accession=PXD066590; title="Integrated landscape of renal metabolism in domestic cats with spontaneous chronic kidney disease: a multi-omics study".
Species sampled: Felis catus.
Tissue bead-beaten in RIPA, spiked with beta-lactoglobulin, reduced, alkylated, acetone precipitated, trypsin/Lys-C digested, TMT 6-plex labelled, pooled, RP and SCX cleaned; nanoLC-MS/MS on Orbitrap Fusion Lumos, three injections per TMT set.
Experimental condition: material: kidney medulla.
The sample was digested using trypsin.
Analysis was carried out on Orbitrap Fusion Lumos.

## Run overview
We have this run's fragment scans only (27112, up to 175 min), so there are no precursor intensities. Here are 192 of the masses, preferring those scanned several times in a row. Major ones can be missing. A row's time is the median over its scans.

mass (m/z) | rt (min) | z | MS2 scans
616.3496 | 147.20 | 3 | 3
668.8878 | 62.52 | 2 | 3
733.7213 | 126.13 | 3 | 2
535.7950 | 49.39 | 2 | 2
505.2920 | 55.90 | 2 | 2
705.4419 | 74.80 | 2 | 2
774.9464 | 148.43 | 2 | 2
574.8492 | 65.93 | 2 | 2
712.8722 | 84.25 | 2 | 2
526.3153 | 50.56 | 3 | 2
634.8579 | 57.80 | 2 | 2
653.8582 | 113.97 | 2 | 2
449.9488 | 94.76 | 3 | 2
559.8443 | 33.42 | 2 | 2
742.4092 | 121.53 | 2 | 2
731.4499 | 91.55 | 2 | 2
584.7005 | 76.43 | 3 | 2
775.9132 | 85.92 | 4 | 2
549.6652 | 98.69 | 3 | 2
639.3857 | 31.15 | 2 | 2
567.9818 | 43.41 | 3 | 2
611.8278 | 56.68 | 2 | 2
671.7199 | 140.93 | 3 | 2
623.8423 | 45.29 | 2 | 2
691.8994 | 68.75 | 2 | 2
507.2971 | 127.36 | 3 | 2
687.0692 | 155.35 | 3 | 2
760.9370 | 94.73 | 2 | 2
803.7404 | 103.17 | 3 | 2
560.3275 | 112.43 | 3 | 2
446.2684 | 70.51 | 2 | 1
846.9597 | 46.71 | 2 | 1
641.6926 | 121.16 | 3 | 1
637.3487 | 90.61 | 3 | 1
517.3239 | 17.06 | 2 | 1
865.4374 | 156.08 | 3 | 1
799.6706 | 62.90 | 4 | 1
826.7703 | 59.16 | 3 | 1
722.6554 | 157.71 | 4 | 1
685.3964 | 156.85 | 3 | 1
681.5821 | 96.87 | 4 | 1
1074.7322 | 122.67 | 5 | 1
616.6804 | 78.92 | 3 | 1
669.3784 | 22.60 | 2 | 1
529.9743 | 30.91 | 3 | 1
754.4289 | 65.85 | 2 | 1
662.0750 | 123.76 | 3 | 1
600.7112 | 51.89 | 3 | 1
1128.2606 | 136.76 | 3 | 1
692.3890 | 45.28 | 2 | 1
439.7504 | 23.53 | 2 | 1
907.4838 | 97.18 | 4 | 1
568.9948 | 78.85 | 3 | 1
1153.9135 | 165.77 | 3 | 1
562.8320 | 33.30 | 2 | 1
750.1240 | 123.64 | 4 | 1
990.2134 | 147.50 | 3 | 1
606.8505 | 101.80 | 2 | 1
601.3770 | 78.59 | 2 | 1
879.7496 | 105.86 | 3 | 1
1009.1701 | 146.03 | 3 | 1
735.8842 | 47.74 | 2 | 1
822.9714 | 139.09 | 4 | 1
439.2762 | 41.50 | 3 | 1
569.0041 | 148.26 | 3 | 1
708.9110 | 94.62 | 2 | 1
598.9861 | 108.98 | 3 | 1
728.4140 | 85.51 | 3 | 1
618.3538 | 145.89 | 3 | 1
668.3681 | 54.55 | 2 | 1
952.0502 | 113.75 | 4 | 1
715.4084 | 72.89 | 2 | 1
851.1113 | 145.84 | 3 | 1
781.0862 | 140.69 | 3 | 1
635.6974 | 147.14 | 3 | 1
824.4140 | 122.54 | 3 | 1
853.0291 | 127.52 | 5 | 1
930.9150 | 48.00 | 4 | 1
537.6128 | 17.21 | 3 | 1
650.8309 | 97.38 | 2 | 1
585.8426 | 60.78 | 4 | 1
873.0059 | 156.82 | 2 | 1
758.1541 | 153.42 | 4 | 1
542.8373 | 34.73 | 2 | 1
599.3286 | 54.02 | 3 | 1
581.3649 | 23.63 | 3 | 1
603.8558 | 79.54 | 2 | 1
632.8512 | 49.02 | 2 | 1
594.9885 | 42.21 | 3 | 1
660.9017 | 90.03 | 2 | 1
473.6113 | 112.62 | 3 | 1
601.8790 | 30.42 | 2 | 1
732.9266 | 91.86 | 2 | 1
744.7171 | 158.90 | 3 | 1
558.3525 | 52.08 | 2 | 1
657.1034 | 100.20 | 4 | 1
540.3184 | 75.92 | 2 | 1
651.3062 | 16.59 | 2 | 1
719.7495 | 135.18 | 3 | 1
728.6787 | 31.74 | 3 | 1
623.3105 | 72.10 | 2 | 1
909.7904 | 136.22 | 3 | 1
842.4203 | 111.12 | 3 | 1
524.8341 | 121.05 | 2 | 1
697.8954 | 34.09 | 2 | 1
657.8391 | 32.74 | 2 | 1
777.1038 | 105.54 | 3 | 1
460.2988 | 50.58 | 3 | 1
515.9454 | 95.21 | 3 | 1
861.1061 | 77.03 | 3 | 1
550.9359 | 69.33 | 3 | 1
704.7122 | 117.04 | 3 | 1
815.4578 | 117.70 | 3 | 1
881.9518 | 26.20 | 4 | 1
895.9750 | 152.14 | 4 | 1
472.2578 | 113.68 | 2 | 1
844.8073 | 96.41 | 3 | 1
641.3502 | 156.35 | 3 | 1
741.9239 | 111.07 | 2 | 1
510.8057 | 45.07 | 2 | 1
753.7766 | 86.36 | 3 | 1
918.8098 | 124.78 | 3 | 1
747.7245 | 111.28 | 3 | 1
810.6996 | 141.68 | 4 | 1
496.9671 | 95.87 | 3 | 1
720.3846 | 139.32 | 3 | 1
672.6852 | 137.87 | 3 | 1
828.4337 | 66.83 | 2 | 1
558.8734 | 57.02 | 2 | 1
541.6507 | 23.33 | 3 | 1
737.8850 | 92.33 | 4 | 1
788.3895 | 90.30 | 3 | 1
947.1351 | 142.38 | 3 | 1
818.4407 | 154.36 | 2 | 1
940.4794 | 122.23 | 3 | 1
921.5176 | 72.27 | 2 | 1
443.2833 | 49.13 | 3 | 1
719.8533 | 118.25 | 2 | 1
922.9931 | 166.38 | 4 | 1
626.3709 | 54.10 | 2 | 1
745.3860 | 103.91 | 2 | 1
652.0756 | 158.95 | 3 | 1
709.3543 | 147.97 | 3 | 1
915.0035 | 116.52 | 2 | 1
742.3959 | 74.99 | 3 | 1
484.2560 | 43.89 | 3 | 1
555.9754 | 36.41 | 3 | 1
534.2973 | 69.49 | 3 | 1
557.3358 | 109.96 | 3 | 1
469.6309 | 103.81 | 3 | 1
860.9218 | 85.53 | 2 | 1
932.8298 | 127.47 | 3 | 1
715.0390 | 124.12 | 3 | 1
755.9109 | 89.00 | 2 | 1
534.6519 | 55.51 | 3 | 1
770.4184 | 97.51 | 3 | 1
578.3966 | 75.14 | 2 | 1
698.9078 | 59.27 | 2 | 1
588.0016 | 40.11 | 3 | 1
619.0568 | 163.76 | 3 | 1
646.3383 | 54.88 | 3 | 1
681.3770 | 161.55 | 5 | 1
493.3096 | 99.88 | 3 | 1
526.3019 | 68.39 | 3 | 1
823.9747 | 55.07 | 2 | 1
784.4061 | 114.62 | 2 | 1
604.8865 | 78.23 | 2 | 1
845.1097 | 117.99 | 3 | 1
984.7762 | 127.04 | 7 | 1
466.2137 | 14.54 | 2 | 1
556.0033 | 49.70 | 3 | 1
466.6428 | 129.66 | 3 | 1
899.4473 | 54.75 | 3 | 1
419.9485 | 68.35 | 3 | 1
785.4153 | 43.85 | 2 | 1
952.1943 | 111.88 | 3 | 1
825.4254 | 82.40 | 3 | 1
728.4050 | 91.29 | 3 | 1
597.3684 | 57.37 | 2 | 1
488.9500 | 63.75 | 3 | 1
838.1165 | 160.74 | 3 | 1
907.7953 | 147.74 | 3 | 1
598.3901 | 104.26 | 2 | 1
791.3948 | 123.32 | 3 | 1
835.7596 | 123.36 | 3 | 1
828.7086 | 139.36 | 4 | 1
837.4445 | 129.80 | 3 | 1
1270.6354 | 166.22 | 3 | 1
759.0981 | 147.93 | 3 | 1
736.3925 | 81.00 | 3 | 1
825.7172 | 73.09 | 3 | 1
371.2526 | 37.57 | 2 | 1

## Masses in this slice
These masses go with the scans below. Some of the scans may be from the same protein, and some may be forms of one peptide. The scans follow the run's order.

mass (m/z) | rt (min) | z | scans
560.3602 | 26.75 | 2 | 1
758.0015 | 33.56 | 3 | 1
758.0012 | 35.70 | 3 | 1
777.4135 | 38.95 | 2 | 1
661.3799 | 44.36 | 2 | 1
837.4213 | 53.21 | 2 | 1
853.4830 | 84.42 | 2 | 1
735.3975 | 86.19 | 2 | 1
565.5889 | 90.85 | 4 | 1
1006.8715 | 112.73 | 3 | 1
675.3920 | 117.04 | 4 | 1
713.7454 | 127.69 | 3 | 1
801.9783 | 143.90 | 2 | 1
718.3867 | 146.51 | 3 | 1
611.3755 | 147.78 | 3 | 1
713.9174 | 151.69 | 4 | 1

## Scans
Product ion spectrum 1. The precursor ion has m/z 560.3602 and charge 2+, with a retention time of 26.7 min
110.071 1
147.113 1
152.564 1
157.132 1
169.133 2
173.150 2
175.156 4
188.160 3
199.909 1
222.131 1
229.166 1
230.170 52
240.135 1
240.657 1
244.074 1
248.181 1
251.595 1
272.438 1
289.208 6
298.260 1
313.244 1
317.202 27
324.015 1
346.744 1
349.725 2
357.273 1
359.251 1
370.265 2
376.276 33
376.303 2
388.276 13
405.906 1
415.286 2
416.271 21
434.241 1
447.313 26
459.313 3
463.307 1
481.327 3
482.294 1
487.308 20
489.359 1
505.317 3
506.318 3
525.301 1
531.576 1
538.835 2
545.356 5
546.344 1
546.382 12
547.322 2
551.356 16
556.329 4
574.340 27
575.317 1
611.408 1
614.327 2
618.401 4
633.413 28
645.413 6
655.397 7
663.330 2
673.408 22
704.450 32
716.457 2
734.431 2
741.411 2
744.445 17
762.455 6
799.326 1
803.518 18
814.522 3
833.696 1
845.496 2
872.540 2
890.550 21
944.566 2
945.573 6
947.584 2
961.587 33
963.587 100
Sequences that fit: {"[TMT6plex]-SVASVAK[TMT6plex]": 0.99}
Source protein: Succinate--CoA ligase [GDP-forming] subunit beta, mitochondrial (SUCLG2, A0ABI7W7C0)
Fragment ions: 376.276: y1, 447.313: y2, 546.382: y3, 633.413: y4, 704.450: y5, 803.518: y6, 317.202: b1, 416.271: b2, 487.308: b3, 574.340: b4, 673.408: b5, 744.445: b6, 359.251: y1-NH3, 556.329: b4-H2O, 655.397: b5-H2O, 289.208: a1, 388.276: a2, 459.313: a3, 546.344: a4, 645.413: a5, 551.356: prec-H2O^2+, 230.170: intact tag

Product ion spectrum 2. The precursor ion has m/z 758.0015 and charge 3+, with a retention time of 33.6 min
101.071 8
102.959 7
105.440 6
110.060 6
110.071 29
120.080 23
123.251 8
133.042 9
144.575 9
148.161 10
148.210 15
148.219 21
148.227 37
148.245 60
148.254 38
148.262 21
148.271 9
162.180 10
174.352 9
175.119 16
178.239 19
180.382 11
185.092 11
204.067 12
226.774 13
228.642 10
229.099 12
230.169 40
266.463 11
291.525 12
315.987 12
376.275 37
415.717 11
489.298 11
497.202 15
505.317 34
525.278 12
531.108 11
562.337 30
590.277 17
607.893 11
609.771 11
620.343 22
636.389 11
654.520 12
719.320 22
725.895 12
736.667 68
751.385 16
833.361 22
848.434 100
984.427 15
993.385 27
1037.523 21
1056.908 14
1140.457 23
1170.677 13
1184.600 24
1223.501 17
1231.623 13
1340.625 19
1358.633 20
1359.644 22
Sequences that fit: {"[TMT6plex]-C[Carbamidomethyl]AEENC[Carbamidomethyl]FM[Oxidation]HPMDEK[TMT6plex]": 0.99}
Source protein: Complement C3 (C3, A0ABI8ASK7)
Fragment ions: 376.275: y1, 505.317: y2, 620.343: y3, 751.385: y4, 848.434: y5, 590.277: b3, 719.320: b4, 833.361: b5, 993.385: b6, 1140.457: b7, 415.717: y5-H2O^2+, 1223.501: b8-CH4SO, 736.667: prec-CH4SO^3+, 110.071: imm(H), 120.080: imm(F), 133.042: imm(C(cam)), 230.169: intact tag

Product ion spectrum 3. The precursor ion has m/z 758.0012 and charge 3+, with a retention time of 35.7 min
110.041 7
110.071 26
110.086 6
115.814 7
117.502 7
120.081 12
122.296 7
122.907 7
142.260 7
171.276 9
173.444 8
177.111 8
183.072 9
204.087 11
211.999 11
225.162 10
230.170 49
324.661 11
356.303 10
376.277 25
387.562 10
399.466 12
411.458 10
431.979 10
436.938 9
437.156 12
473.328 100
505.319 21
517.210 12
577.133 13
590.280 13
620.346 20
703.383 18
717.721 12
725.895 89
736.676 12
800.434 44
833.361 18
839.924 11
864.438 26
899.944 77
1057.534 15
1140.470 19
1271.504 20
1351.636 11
Same precursor as scan 2, but 2 min later. A modification may sit on another residue here, which would move the fragments between the two sites. Shared peaks include scan 2's b3, b5, b7, y1, y2 and y3.
Sequences that fit: {"[TMT6plex]-C[Carbamidomethyl]AEENC[Carbamidomethyl]FMHPM[Oxidation]DEK[TMT6plex]": 0.99}
Source protein: Complement C3 (C3, A0ABI8ASK7)
Fragment ions: 376.277: y1, 505.319: y2, 620.346: y3, 864.438: y5, 590.280: b3, 833.361: b5, 1140.470: b7, 1271.504: b8, 703.383: y4-CH4SO, 800.434: y5-CH4SO, 110.071: imm(H), 120.081: imm(F), 230.170: intact tag

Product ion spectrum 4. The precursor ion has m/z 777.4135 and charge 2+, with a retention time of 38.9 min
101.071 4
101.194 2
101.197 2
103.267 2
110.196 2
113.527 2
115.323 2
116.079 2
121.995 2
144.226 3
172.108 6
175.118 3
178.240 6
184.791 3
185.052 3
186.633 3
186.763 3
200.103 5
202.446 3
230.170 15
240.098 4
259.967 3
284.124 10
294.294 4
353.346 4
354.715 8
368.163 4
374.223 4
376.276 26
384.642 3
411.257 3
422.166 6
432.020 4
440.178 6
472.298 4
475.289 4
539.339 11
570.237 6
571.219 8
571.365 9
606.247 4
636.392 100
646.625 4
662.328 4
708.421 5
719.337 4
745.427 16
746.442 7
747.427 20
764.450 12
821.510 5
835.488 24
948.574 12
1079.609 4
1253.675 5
Sequences that fit: {"QATSSMLAQPYK[TMT6plex]": 0.99}
Source protein: Complement C3 (C3, A0ABI8ASK7)
Fragment ions: 376.276: y1, 539.339: y2, 636.392: y3, 764.450: y4, 835.488: y5, 948.574: y6, 1079.609: y7, 1253.675: y9, 200.103: b2, 719.337: b7, 746.442: y4-H2O, 747.427: y4-NH3, 284.124: b3-NH3, 101.071: a1, 172.108: a2, 230.170: intact tag

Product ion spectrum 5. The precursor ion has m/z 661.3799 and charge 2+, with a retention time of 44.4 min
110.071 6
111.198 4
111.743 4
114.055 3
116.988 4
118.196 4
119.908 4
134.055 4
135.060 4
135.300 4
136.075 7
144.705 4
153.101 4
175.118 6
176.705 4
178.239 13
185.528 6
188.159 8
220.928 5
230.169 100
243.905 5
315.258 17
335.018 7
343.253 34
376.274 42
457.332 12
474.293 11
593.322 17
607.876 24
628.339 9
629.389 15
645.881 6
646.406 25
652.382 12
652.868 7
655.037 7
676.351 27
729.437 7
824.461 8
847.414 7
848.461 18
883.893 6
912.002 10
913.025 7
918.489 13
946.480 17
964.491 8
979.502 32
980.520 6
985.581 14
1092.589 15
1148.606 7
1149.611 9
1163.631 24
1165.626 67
Sequences that fit: {"[TMT6plex]-LMSDNGVK[TMT6plex]": 0.98}
Source protein: Succinate--CoA ligase [GDP-forming] subunit beta, mitochondrial (SUCLG2, A0ABI7W7C0)
Fragment ions: 376.274: y1, 646.406: y4, 848.461: y6, 979.502: y7, 343.253: b1, 474.293: b2, 676.351: b4, 847.414: b6, 946.480: b7, 457.332: y2-H2O, 315.258: a1, 918.489: a7, 652.868: prec-NH3^2+, 230.169: intact tag

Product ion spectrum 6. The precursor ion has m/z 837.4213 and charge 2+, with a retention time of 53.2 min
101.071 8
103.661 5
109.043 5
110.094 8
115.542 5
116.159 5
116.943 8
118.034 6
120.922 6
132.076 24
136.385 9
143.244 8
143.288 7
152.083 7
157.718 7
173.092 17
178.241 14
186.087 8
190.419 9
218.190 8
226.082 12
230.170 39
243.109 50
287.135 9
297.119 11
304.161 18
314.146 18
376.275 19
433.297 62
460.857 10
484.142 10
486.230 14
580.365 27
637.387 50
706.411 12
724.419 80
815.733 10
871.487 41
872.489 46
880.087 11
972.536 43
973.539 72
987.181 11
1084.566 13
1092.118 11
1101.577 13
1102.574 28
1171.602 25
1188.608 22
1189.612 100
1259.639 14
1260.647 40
Sequences that fit: {"TANQASETFSGFGK[TMT6plex]": 0.99}
Source protein: Adipogenesis regulatory factor (ADIRF, A0ABI7WPW1)
Fragment ions: 376.275: y1, 433.297: y2, 580.365: y3, 637.387: y4, 724.419: y5, 871.487: y6, 972.536: y7, 1101.577: y8, 1188.608: y9, 1259.639: y10, 173.092: b2, 287.135: b3, 486.230: b5, 706.411: y5-H2O, 186.087: int(AN), 243.109: int(NQ), 314.146: int(ANQ), 101.071: imm(Q), 230.170: intact tag

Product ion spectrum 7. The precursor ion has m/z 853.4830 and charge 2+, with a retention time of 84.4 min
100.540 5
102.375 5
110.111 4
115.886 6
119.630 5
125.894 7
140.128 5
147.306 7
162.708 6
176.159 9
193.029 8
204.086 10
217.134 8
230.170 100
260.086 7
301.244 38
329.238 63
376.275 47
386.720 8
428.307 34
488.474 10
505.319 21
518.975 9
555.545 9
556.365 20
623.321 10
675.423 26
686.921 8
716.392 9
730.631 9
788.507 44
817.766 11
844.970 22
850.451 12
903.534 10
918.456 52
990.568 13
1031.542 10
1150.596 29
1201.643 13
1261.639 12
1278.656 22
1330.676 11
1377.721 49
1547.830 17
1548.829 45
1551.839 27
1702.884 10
Sequences that fit: {"[TMT6plex]-VVQC[Carbamidomethyl]SDLGLEK[TMT6plex]": 0.99}
Source protein: Decorin (DCN, A0ABI7XAI6)
Fragment ions: 376.275: y1, 505.319: y2, 675.423: y4, 788.507: y5, 903.534: y6, 990.568: y7, 1150.596: y8, 1278.656: y9, 1377.721: y10, 329.238: b1, 428.307: b2, 556.365: b3, 716.392: b4, 918.456: b6, 1031.542: b7, 1201.643: b9, 1330.676: b10, 1261.639: y9-NH3, 301.244: a1, 844.970: prec-NH3^2+, 230.170: intact tag

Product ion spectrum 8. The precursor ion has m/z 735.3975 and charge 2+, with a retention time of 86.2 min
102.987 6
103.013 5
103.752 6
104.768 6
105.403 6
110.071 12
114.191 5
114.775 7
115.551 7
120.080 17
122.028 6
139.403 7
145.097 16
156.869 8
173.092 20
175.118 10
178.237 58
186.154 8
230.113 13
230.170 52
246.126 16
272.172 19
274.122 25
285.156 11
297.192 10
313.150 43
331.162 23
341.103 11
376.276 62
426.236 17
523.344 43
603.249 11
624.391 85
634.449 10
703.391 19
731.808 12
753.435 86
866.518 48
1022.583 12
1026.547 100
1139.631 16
Sequences that fit: {"TAGTIC[Carbamidomethyl]LETFK[TMT6plex]": 0.99}
Source protein: Tr-type G domain-containing protein (GSPT1, A0ABI7W9G8)
Fragment ions: 376.276: y1, 523.344: y2, 624.391: y3, 753.435: y4, 866.518: y5, 1026.547: y6, 1139.631: y7, 173.092: b2, 230.113: b3, 331.162: b4, 313.150: b4-H2O, 426.236: b5-H2O, 145.097: a2, 246.126: int(IC[Carbamidomethyl]-CO), 274.122: int(IC[Carbamidomethyl]), 120.080: imm(F), 230.170: intact tag

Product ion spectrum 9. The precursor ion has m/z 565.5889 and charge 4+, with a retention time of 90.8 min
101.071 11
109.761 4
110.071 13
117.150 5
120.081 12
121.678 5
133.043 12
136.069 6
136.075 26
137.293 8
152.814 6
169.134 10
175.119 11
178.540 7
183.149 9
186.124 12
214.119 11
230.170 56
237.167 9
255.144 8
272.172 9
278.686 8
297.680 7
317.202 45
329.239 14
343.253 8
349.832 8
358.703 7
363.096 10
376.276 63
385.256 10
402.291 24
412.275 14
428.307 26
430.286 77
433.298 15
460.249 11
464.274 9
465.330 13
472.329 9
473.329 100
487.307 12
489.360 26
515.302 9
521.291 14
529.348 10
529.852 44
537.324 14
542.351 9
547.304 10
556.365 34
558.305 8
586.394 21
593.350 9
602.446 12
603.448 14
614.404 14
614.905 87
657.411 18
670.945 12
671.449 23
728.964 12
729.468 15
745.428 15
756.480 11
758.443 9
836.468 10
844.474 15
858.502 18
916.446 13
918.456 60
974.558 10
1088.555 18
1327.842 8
Against scan 7, the neutral mass is about 553.38 Da heavier. The peaks in common include that scan's b1, b2, b3, b6 and y1.
Sequences that fit: {"[TMT6plex]-VVQC[Carbamidomethyl]SDLGLEK[TMT6plex]VPK[TMT6plex]": 0.99}
Source protein: Decorin (DCN, A0ABI7XAI6)
Fragment ions: 376.276: y1, 473.329: y2, 237.167: y2^2+, 465.330: y4^2+, 529.852: y5^2+, 586.394: y6^2+, 614.905: y7^2+, 671.449: y8^2+, 728.964: y9^2+, 329.239: b1, 428.307: b2, 556.365: b3, 918.456: b6, 1088.555: b8, 844.474: b11^2+, 363.096: int(C[Carbamidomethyl]SD), 487.307: int(EK[TMT6plex]), 657.411: int(GLEK[TMT6plex]), 101.071: imm(Q), 133.043: imm(C(cam)), 230.170: intact tag, 729.468: y9^2+ M+1

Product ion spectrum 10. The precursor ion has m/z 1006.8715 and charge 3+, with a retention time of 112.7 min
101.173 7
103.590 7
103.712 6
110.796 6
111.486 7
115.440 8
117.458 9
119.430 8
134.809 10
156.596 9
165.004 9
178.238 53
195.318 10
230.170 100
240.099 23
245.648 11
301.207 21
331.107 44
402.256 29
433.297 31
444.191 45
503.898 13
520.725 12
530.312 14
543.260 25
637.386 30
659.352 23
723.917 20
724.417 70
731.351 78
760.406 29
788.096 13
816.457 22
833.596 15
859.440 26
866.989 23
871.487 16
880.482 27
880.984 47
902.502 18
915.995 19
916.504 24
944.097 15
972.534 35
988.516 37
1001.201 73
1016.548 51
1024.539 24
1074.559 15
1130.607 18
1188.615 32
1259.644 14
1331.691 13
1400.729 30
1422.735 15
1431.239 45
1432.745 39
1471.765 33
Relative to scan 6, the neutral mass is about 1344.76 Da heavier. Shared peaks include that scan's y2, y4, y5, y6, y7, y9 and y10.
Sequences that fit: {"[TMT6plex]-ATQETIDK[TMT6plex]TANQASETFSGFGK[TMT6plex]": 0.99}
Source protein: Adipogenesis regulatory factor (ADIRF, A0ABI7WPW1)
Fragment ions: 433.297: y2, 637.386: y4, 724.417: y5, 871.487: y6, 972.534: y7, 1188.615: y9, 1259.644: y10, 301.207: b1, 402.256: b2, 530.312: b3, 659.352: b4, 760.406: b5, 988.516: b7, 723.917: b9^2+, 816.457: b11^2+, 880.482: b12^2+, 915.995: b13^2+, 1074.559: b16^2+, 1001.201: prec-NH3^3+, 230.170: intact tag, 880.984: b12^2+ M+1, 916.504: b13^2+ M+1

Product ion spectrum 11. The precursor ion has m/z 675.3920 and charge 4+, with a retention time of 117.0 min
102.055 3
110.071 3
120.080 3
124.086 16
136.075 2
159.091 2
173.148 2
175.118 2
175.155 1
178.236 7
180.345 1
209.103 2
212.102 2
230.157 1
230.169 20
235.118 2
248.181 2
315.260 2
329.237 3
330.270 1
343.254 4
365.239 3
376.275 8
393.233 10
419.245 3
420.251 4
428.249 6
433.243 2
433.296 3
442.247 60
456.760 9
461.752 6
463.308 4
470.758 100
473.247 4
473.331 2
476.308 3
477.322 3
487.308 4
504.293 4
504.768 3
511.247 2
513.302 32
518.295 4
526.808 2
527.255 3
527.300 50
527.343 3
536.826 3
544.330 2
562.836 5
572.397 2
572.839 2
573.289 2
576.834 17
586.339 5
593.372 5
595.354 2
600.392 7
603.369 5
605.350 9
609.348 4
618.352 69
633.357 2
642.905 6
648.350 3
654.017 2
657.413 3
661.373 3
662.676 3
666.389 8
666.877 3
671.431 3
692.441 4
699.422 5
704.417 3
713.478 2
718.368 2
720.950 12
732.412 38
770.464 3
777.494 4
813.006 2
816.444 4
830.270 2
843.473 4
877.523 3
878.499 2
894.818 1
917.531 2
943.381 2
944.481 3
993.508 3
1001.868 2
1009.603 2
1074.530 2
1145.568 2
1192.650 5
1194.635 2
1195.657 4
Sequences that fit: {"[TMT6plex]-VFEPNEEALGVVLHK[TMT6plex]DSK[TMT6plex]": 0.90}
Source protein: Mitochondrial import inner membrane translocase subunit TIM44 (TIMM44, A0ABI8AM27)
Fragment ions: 376.275: y1, 463.308: y2, 536.826: y5^2+, 593.372: y6^2+, 642.905: y7^2+, 692.441: y8^2+, 720.950: y9^2+, 777.494: y10^2+, 813.006: y11^2+, 666.389: y14^3+, 329.237: b1, 476.308: b2, 605.350: b3, 816.444: b5, 1074.530: b7, 1145.568: b8, 102.055: imm(E), 110.071: imm(H), 120.080: imm(F), 230.169: intact tag

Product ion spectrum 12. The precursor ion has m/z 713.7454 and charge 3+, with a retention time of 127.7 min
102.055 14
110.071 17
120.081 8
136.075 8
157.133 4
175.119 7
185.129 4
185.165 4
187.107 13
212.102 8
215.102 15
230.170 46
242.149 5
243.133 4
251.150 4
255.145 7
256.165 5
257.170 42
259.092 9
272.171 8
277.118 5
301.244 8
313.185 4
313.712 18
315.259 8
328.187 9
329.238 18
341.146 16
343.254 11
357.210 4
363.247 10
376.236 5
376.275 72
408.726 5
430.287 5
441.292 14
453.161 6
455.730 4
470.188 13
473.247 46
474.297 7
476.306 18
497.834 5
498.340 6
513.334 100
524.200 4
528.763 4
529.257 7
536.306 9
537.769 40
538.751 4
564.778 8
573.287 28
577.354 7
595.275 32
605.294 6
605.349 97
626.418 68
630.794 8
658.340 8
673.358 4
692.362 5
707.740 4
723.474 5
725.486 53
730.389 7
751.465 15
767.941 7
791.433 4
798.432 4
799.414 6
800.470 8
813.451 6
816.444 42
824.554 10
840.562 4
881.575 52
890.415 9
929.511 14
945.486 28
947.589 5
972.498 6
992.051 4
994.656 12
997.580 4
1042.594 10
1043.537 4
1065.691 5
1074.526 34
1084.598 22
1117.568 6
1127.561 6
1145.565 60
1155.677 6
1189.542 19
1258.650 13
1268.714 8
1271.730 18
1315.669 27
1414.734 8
Compared with scan 11, this peptide measures about 559.32 Da lighter. Shared peaks include scan 11's b1, b2, b3, b5, b7, b8 and y1. Shifted by that mass, divided by the ion's charge: that scan's y5^2+ to 257.170 (y2^2+ here), y6^2+ to 313.712 (y3^2+ here), y7^2+ to 363.247 (y4^2+ here), y9^2+ to 441.292 (y6^2+ here), y10^2+ to 497.834 (y7^2+ here).
Sequences that fit: {"[TMT6plex]-VFEPNEEALGVVLHK[TMT6plex]": 0.99}
Source protein: Mitochondrial import inner membrane translocase subunit TIM44 (TIMM44, A0ABI8AM27)
Fragment ions: 376.275: y1, 513.334: y2, 257.170: y2^2+, 626.418: y3, 313.712: y3^2+, 725.486: y4, 363.247: y4^2+, 824.554: y5, 881.575: y6, 441.292: y6^2+, 994.656: y7, 497.834: y7^2+, 1065.691: y8, 767.941: y12^2+, 329.238: b1, 476.306: b2, 605.349: b3, 816.444: b5, 945.486: b6, 1074.526: b7, 1145.565: b8, 1258.650: b9, 1315.669: b10, 1414.734: b11, 798.432: b5-H2O, 799.414: b5-NH3, 1127.561: b8-H2O, 301.244: a1, 577.354: a3, 1117.568: a8, 707.740: prec-H2O^3+, 157.133: int(AL-CO), 185.129: int(AL), 212.102: int(PN), 242.149: int(ALG), 251.150: int(LH), 256.165: int(GVV), 259.092: int(EE), 277.118: int(FE), 341.146: int(EPN), 470.188: int(EPNE), 102.055: imm(E), 110.071: imm(H), 120.081: imm(F), 230.170: intact tag, 498.340: y7^2+ M+1

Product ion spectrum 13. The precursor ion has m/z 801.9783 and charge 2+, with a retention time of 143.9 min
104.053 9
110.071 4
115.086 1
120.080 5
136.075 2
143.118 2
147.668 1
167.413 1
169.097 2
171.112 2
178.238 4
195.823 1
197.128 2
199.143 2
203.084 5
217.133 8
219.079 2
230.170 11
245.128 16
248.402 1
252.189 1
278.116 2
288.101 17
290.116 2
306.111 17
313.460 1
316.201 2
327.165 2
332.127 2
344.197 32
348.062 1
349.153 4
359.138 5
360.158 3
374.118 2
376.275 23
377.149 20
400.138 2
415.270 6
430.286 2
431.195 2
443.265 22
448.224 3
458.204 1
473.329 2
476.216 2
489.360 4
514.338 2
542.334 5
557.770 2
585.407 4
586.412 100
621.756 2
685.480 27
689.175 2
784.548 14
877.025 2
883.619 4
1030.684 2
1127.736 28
Sequences that fit: {"SSMAVPFVVVPLK[TMT6plex]": 0.99}
Source protein: Complement C3 (C3, A0ABI8ASK7)
Fragment ions: 376.275: y1, 489.360: y2, 586.412: y3, 685.480: y4, 784.548: y5, 883.619: y6, 1030.684: y7, 1127.736: y8, 306.111: b3, 377.149: b4, 476.216: b5, 288.101: b3-H2O, 359.138: b4-H2O, 458.204: b5-H2O, 278.116: a3, 349.153: a4, 448.224: a5, 143.118: int(AV-CO), 171.112: int(AV), 197.128: int(VP), 199.143: int(VV), 203.084: int(MA), 217.133: int(PF-CO), 219.079: int(SM), 245.128: int(PF), 290.116: int(SMA), 344.197: int(VPF), 443.265: int(VPFV), 542.334: int(PFVVV), 104.053: imm(M), 120.080: imm(F), 230.170: intact tag

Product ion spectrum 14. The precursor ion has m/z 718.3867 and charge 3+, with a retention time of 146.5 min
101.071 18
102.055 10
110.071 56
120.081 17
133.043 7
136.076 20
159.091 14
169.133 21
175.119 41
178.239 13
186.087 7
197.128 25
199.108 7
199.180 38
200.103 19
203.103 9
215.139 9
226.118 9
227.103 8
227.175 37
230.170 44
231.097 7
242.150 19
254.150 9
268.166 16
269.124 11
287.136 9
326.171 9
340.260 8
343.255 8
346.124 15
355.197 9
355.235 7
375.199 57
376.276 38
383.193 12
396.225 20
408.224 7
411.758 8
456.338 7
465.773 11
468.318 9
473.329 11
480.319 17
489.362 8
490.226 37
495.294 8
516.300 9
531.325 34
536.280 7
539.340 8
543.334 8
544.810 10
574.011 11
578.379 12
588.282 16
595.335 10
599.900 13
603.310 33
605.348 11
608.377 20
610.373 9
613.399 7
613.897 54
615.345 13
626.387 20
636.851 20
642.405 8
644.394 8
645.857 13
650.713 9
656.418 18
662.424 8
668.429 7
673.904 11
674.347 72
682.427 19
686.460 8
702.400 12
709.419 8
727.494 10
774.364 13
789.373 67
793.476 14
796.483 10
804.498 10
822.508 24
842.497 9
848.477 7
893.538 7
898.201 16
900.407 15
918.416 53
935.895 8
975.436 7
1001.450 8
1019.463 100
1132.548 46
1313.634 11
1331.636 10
Sequences that fit: {"ILLQGTPVAQLTEDAIDAER": 0.99}
Source protein: Complement C3 (C3, A0ABI8ASK7)
Fragment ions: 175.119: y1, 375.199: y3, 490.226: y4, 603.310: y5, 674.347: y6, 789.373: y7, 918.416: y8, 1019.463: y9, 1132.548: y10, 1331.636: y12, 227.175: b2, 340.260: b3, 468.318: b4, 626.387: b6, 822.508: b8, 893.538: b9, 287.136: y2-NH3, 900.407: y8-H2O, 1001.450: y9-H2O, 1313.634: y12-H2O, 608.377: b6-H2O, 804.498: b8-H2O, 199.180: a2, 169.133: int(PV-CO), 186.087: int(QG), 197.128: int(PV), 199.108: int(TP), 200.103: int(AQ), 203.103: int(TE-CO), 215.139: int(LT), 231.097: int(TE), 242.150: int(LQ), 268.166: int(PVA), 346.124: int(TED), 355.197: int(GTPV), 355.235: int(LLQ), 396.225: int(PVAQ), 101.071: imm(Q), 102.055: imm(E)

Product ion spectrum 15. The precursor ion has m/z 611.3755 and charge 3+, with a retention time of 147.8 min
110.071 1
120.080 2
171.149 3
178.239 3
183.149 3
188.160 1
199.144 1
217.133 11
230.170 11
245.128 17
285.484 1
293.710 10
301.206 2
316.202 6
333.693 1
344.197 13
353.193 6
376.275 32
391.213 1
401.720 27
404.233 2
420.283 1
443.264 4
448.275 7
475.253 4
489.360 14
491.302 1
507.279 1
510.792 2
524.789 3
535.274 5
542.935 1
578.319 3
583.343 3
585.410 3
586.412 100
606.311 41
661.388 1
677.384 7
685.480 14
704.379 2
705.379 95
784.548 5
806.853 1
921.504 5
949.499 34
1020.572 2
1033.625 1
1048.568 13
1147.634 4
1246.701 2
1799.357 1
Compared with scan 13, this peptide measures about 229.16 Da heavier. Recurring here: scan 13's y1, y2, y3, y4 and y5. Shifted by that mass: that scan's b3 to 535.274, b4 to 606.311, b5 to 705.379.
Sequences that fit: {"[TMT6plex]-SSMAVPFVVVPLK[TMT6plex]": 0.99}
Source protein: Complement C3 (C3, A0ABI8ASK7)
Fragment ions: 376.275: y1, 489.360: y2, 586.412: y3, 293.710: y3^2+, 685.480: y4, 784.548: y5, 404.233: b2, 535.274: b3, 606.311: b4, 705.379: b5, 949.499: b7, 1048.568: b8, 1147.634: b9, 1246.701: b10, 507.279: a3, 578.319: a4, 677.384: a5, 921.504: a7, 1020.572: a8, 171.149: int(VV-CO), 199.144: int(VV), 217.133: int(PF-CO), 245.128: int(PF), 344.197: int(VPF), 443.264: int(VPFV), 120.080: imm(F), 230.170: intact tag

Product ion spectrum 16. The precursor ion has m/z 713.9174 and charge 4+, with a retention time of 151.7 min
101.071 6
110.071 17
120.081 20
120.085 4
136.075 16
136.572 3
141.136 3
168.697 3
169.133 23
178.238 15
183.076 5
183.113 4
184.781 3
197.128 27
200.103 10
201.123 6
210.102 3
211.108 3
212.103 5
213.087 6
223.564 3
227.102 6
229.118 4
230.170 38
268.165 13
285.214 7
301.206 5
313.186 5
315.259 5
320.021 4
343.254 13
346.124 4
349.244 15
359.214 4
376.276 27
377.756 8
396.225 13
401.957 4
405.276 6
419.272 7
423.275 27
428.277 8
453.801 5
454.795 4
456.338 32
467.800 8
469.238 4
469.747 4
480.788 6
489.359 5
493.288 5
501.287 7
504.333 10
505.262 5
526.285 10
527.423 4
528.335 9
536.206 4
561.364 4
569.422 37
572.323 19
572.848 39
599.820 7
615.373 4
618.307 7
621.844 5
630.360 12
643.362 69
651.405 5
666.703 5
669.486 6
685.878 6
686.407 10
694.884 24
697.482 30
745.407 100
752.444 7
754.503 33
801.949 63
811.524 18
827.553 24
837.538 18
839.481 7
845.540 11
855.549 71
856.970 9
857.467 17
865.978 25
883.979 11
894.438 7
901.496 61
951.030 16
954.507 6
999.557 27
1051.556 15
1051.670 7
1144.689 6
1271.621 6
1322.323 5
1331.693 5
Sequences that fit: {"[TMT6plex]-ILLQGTPVAQLTEDAIDAERLK[TMT6plex]": 0.99}
Source protein: Complement C3 (C3, A0ABI8ASK7)
Fragment ions: 376.276: y1, 489.359: y2, 845.540: y5, 423.275: y5^2+, 480.788: y6^2+, 1144.689: y8, 572.848: y8^2+, 630.360: y9^2+, 694.884: y10^2+, 745.407: y11^2+, 801.949: y12^2+, 865.978: y13^2+, 901.496: y14^2+, 951.030: y15^2+, 999.557: y16^2+, 666.703: y16^3+, 343.254: b1, 456.338: b2, 569.422: b3, 697.482: b4, 754.503: b5, 855.549: b6, 1051.670: b8, 621.844: y9-NH3^2+, 685.878: y10-H2O^2+, 856.970: y13-H2O^2+, 857.467: y13-NH3^2+, 837.538: b6-H2O, 315.259: a1, 669.486: a4, 827.553: a6, 169.133: int(PV-CO), 197.128: int(PV), 200.103: int(AQ), 201.123: int(ID-CO), 229.118: int(ID), 268.165: int(PVA), 313.186: int(AQL), 346.124: int(TED), 396.225: int(PVAQ), 101.071: imm(Q), 230.170: intact tag

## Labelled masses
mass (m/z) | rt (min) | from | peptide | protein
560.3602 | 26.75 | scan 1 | [TMT6plex]-SVASVAK[TMT6plex] | SUCLG2
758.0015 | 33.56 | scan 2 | [TMT6plex]-C[Carbamidomethyl]AEENC[Carbamidomethyl]FM[Oxidation]HPMDEK[TMT6plex] | Complement C3 (A0ABI8ASK7)
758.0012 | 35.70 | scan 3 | [TMT6plex]-C[Carbamidomethyl]AEENC[Carbamidomethyl]FMHPM[Oxidation]DEK[TMT6plex] | Complement C3 (A0ABI8ASK7)
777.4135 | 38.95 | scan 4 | QATSSMLAQPYK[TMT6plex] | Complement C3 (A0ABI8ASK7)
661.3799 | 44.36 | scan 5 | [TMT6plex]-LMSDNGVK[TMT6plex] | SUCLG2
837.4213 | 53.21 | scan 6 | TANQASETFSGFGK[TMT6plex] | ADIRF
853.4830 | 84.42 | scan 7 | [TMT6plex]-VVQC[Carbamidomethyl]SDLGLEK[TMT6plex] | DCN
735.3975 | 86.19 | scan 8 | TAGTIC[Carbamidomethyl]LETFK[TMT6plex] | GSPT1
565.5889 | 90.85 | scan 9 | [TMT6plex]-VVQC[Carbamidomethyl]SDLGLEK[TMT6plex]VPK[TMT6plex] | DCN
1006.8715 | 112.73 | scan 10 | [TMT6plex]-ATQETIDK[TMT6plex]TANQASETFSGFGK[TMT6plex] | ADIRF
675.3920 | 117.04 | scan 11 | [TMT6plex]-VFEPNEEALGVVLHK[TMT6plex]DSK[TMT6plex] | TIMM44
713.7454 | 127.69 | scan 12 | [TMT6plex]-VFEPNEEALGVVLHK[TMT6plex] | TIMM44
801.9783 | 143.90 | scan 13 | SSMAVPFVVVPLK[TMT6plex] | Complement C3 (A0ABI8ASK7)
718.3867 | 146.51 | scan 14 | ILLQGTPVAQLTEDAIDAER | Complement C3 (A0ABI8ASK7)
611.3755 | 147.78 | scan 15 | [TMT6plex]-SSMAVPFVVVPLK[TMT6plex] | Complement C3 (A0ABI8ASK7)
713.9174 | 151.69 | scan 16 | [TMT6plex]-ILLQGTPVAQLTEDAIDAERLK[TMT6plex] | Complement C3 (A0ABI8ASK7)

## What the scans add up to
- Scans 1 and 5: 2 peptides of Succinate--CoA ligase [GDP-forming] subunit beta, mitochondrial (SUCLG2, A0ABI7W7C0). These scans cover residues 48-55 and 447-453 of its 454 residues.
- Scans 2, 3, 4, 13, 14, 15 and 16: 5 peptides of Complement C3 (C3, A0ABI8ASK7). These scans cover residues 435-446, 893-905, 981-1002 and 1591-1604 of its 1741 residues.
- Scans 6 and 10: 2 peptides of Adipogenesis regulatory factor (ADIRF, A0ABI7WPW1). These scans cover residues 49-70 of its 76 residues.
- Scans 7 and 9: 2 peptides of Decorin (DCN, A0ABI7XAI6). These scans cover residues 65-78 of its 360 residues.
- Scans 11 and 12: 2 peptides of Mitochondrial import inner membrane translocase subunit TIM44 (TIMM44, A0ABI8AM27). These scans cover residues 225-242 of its 489 residues.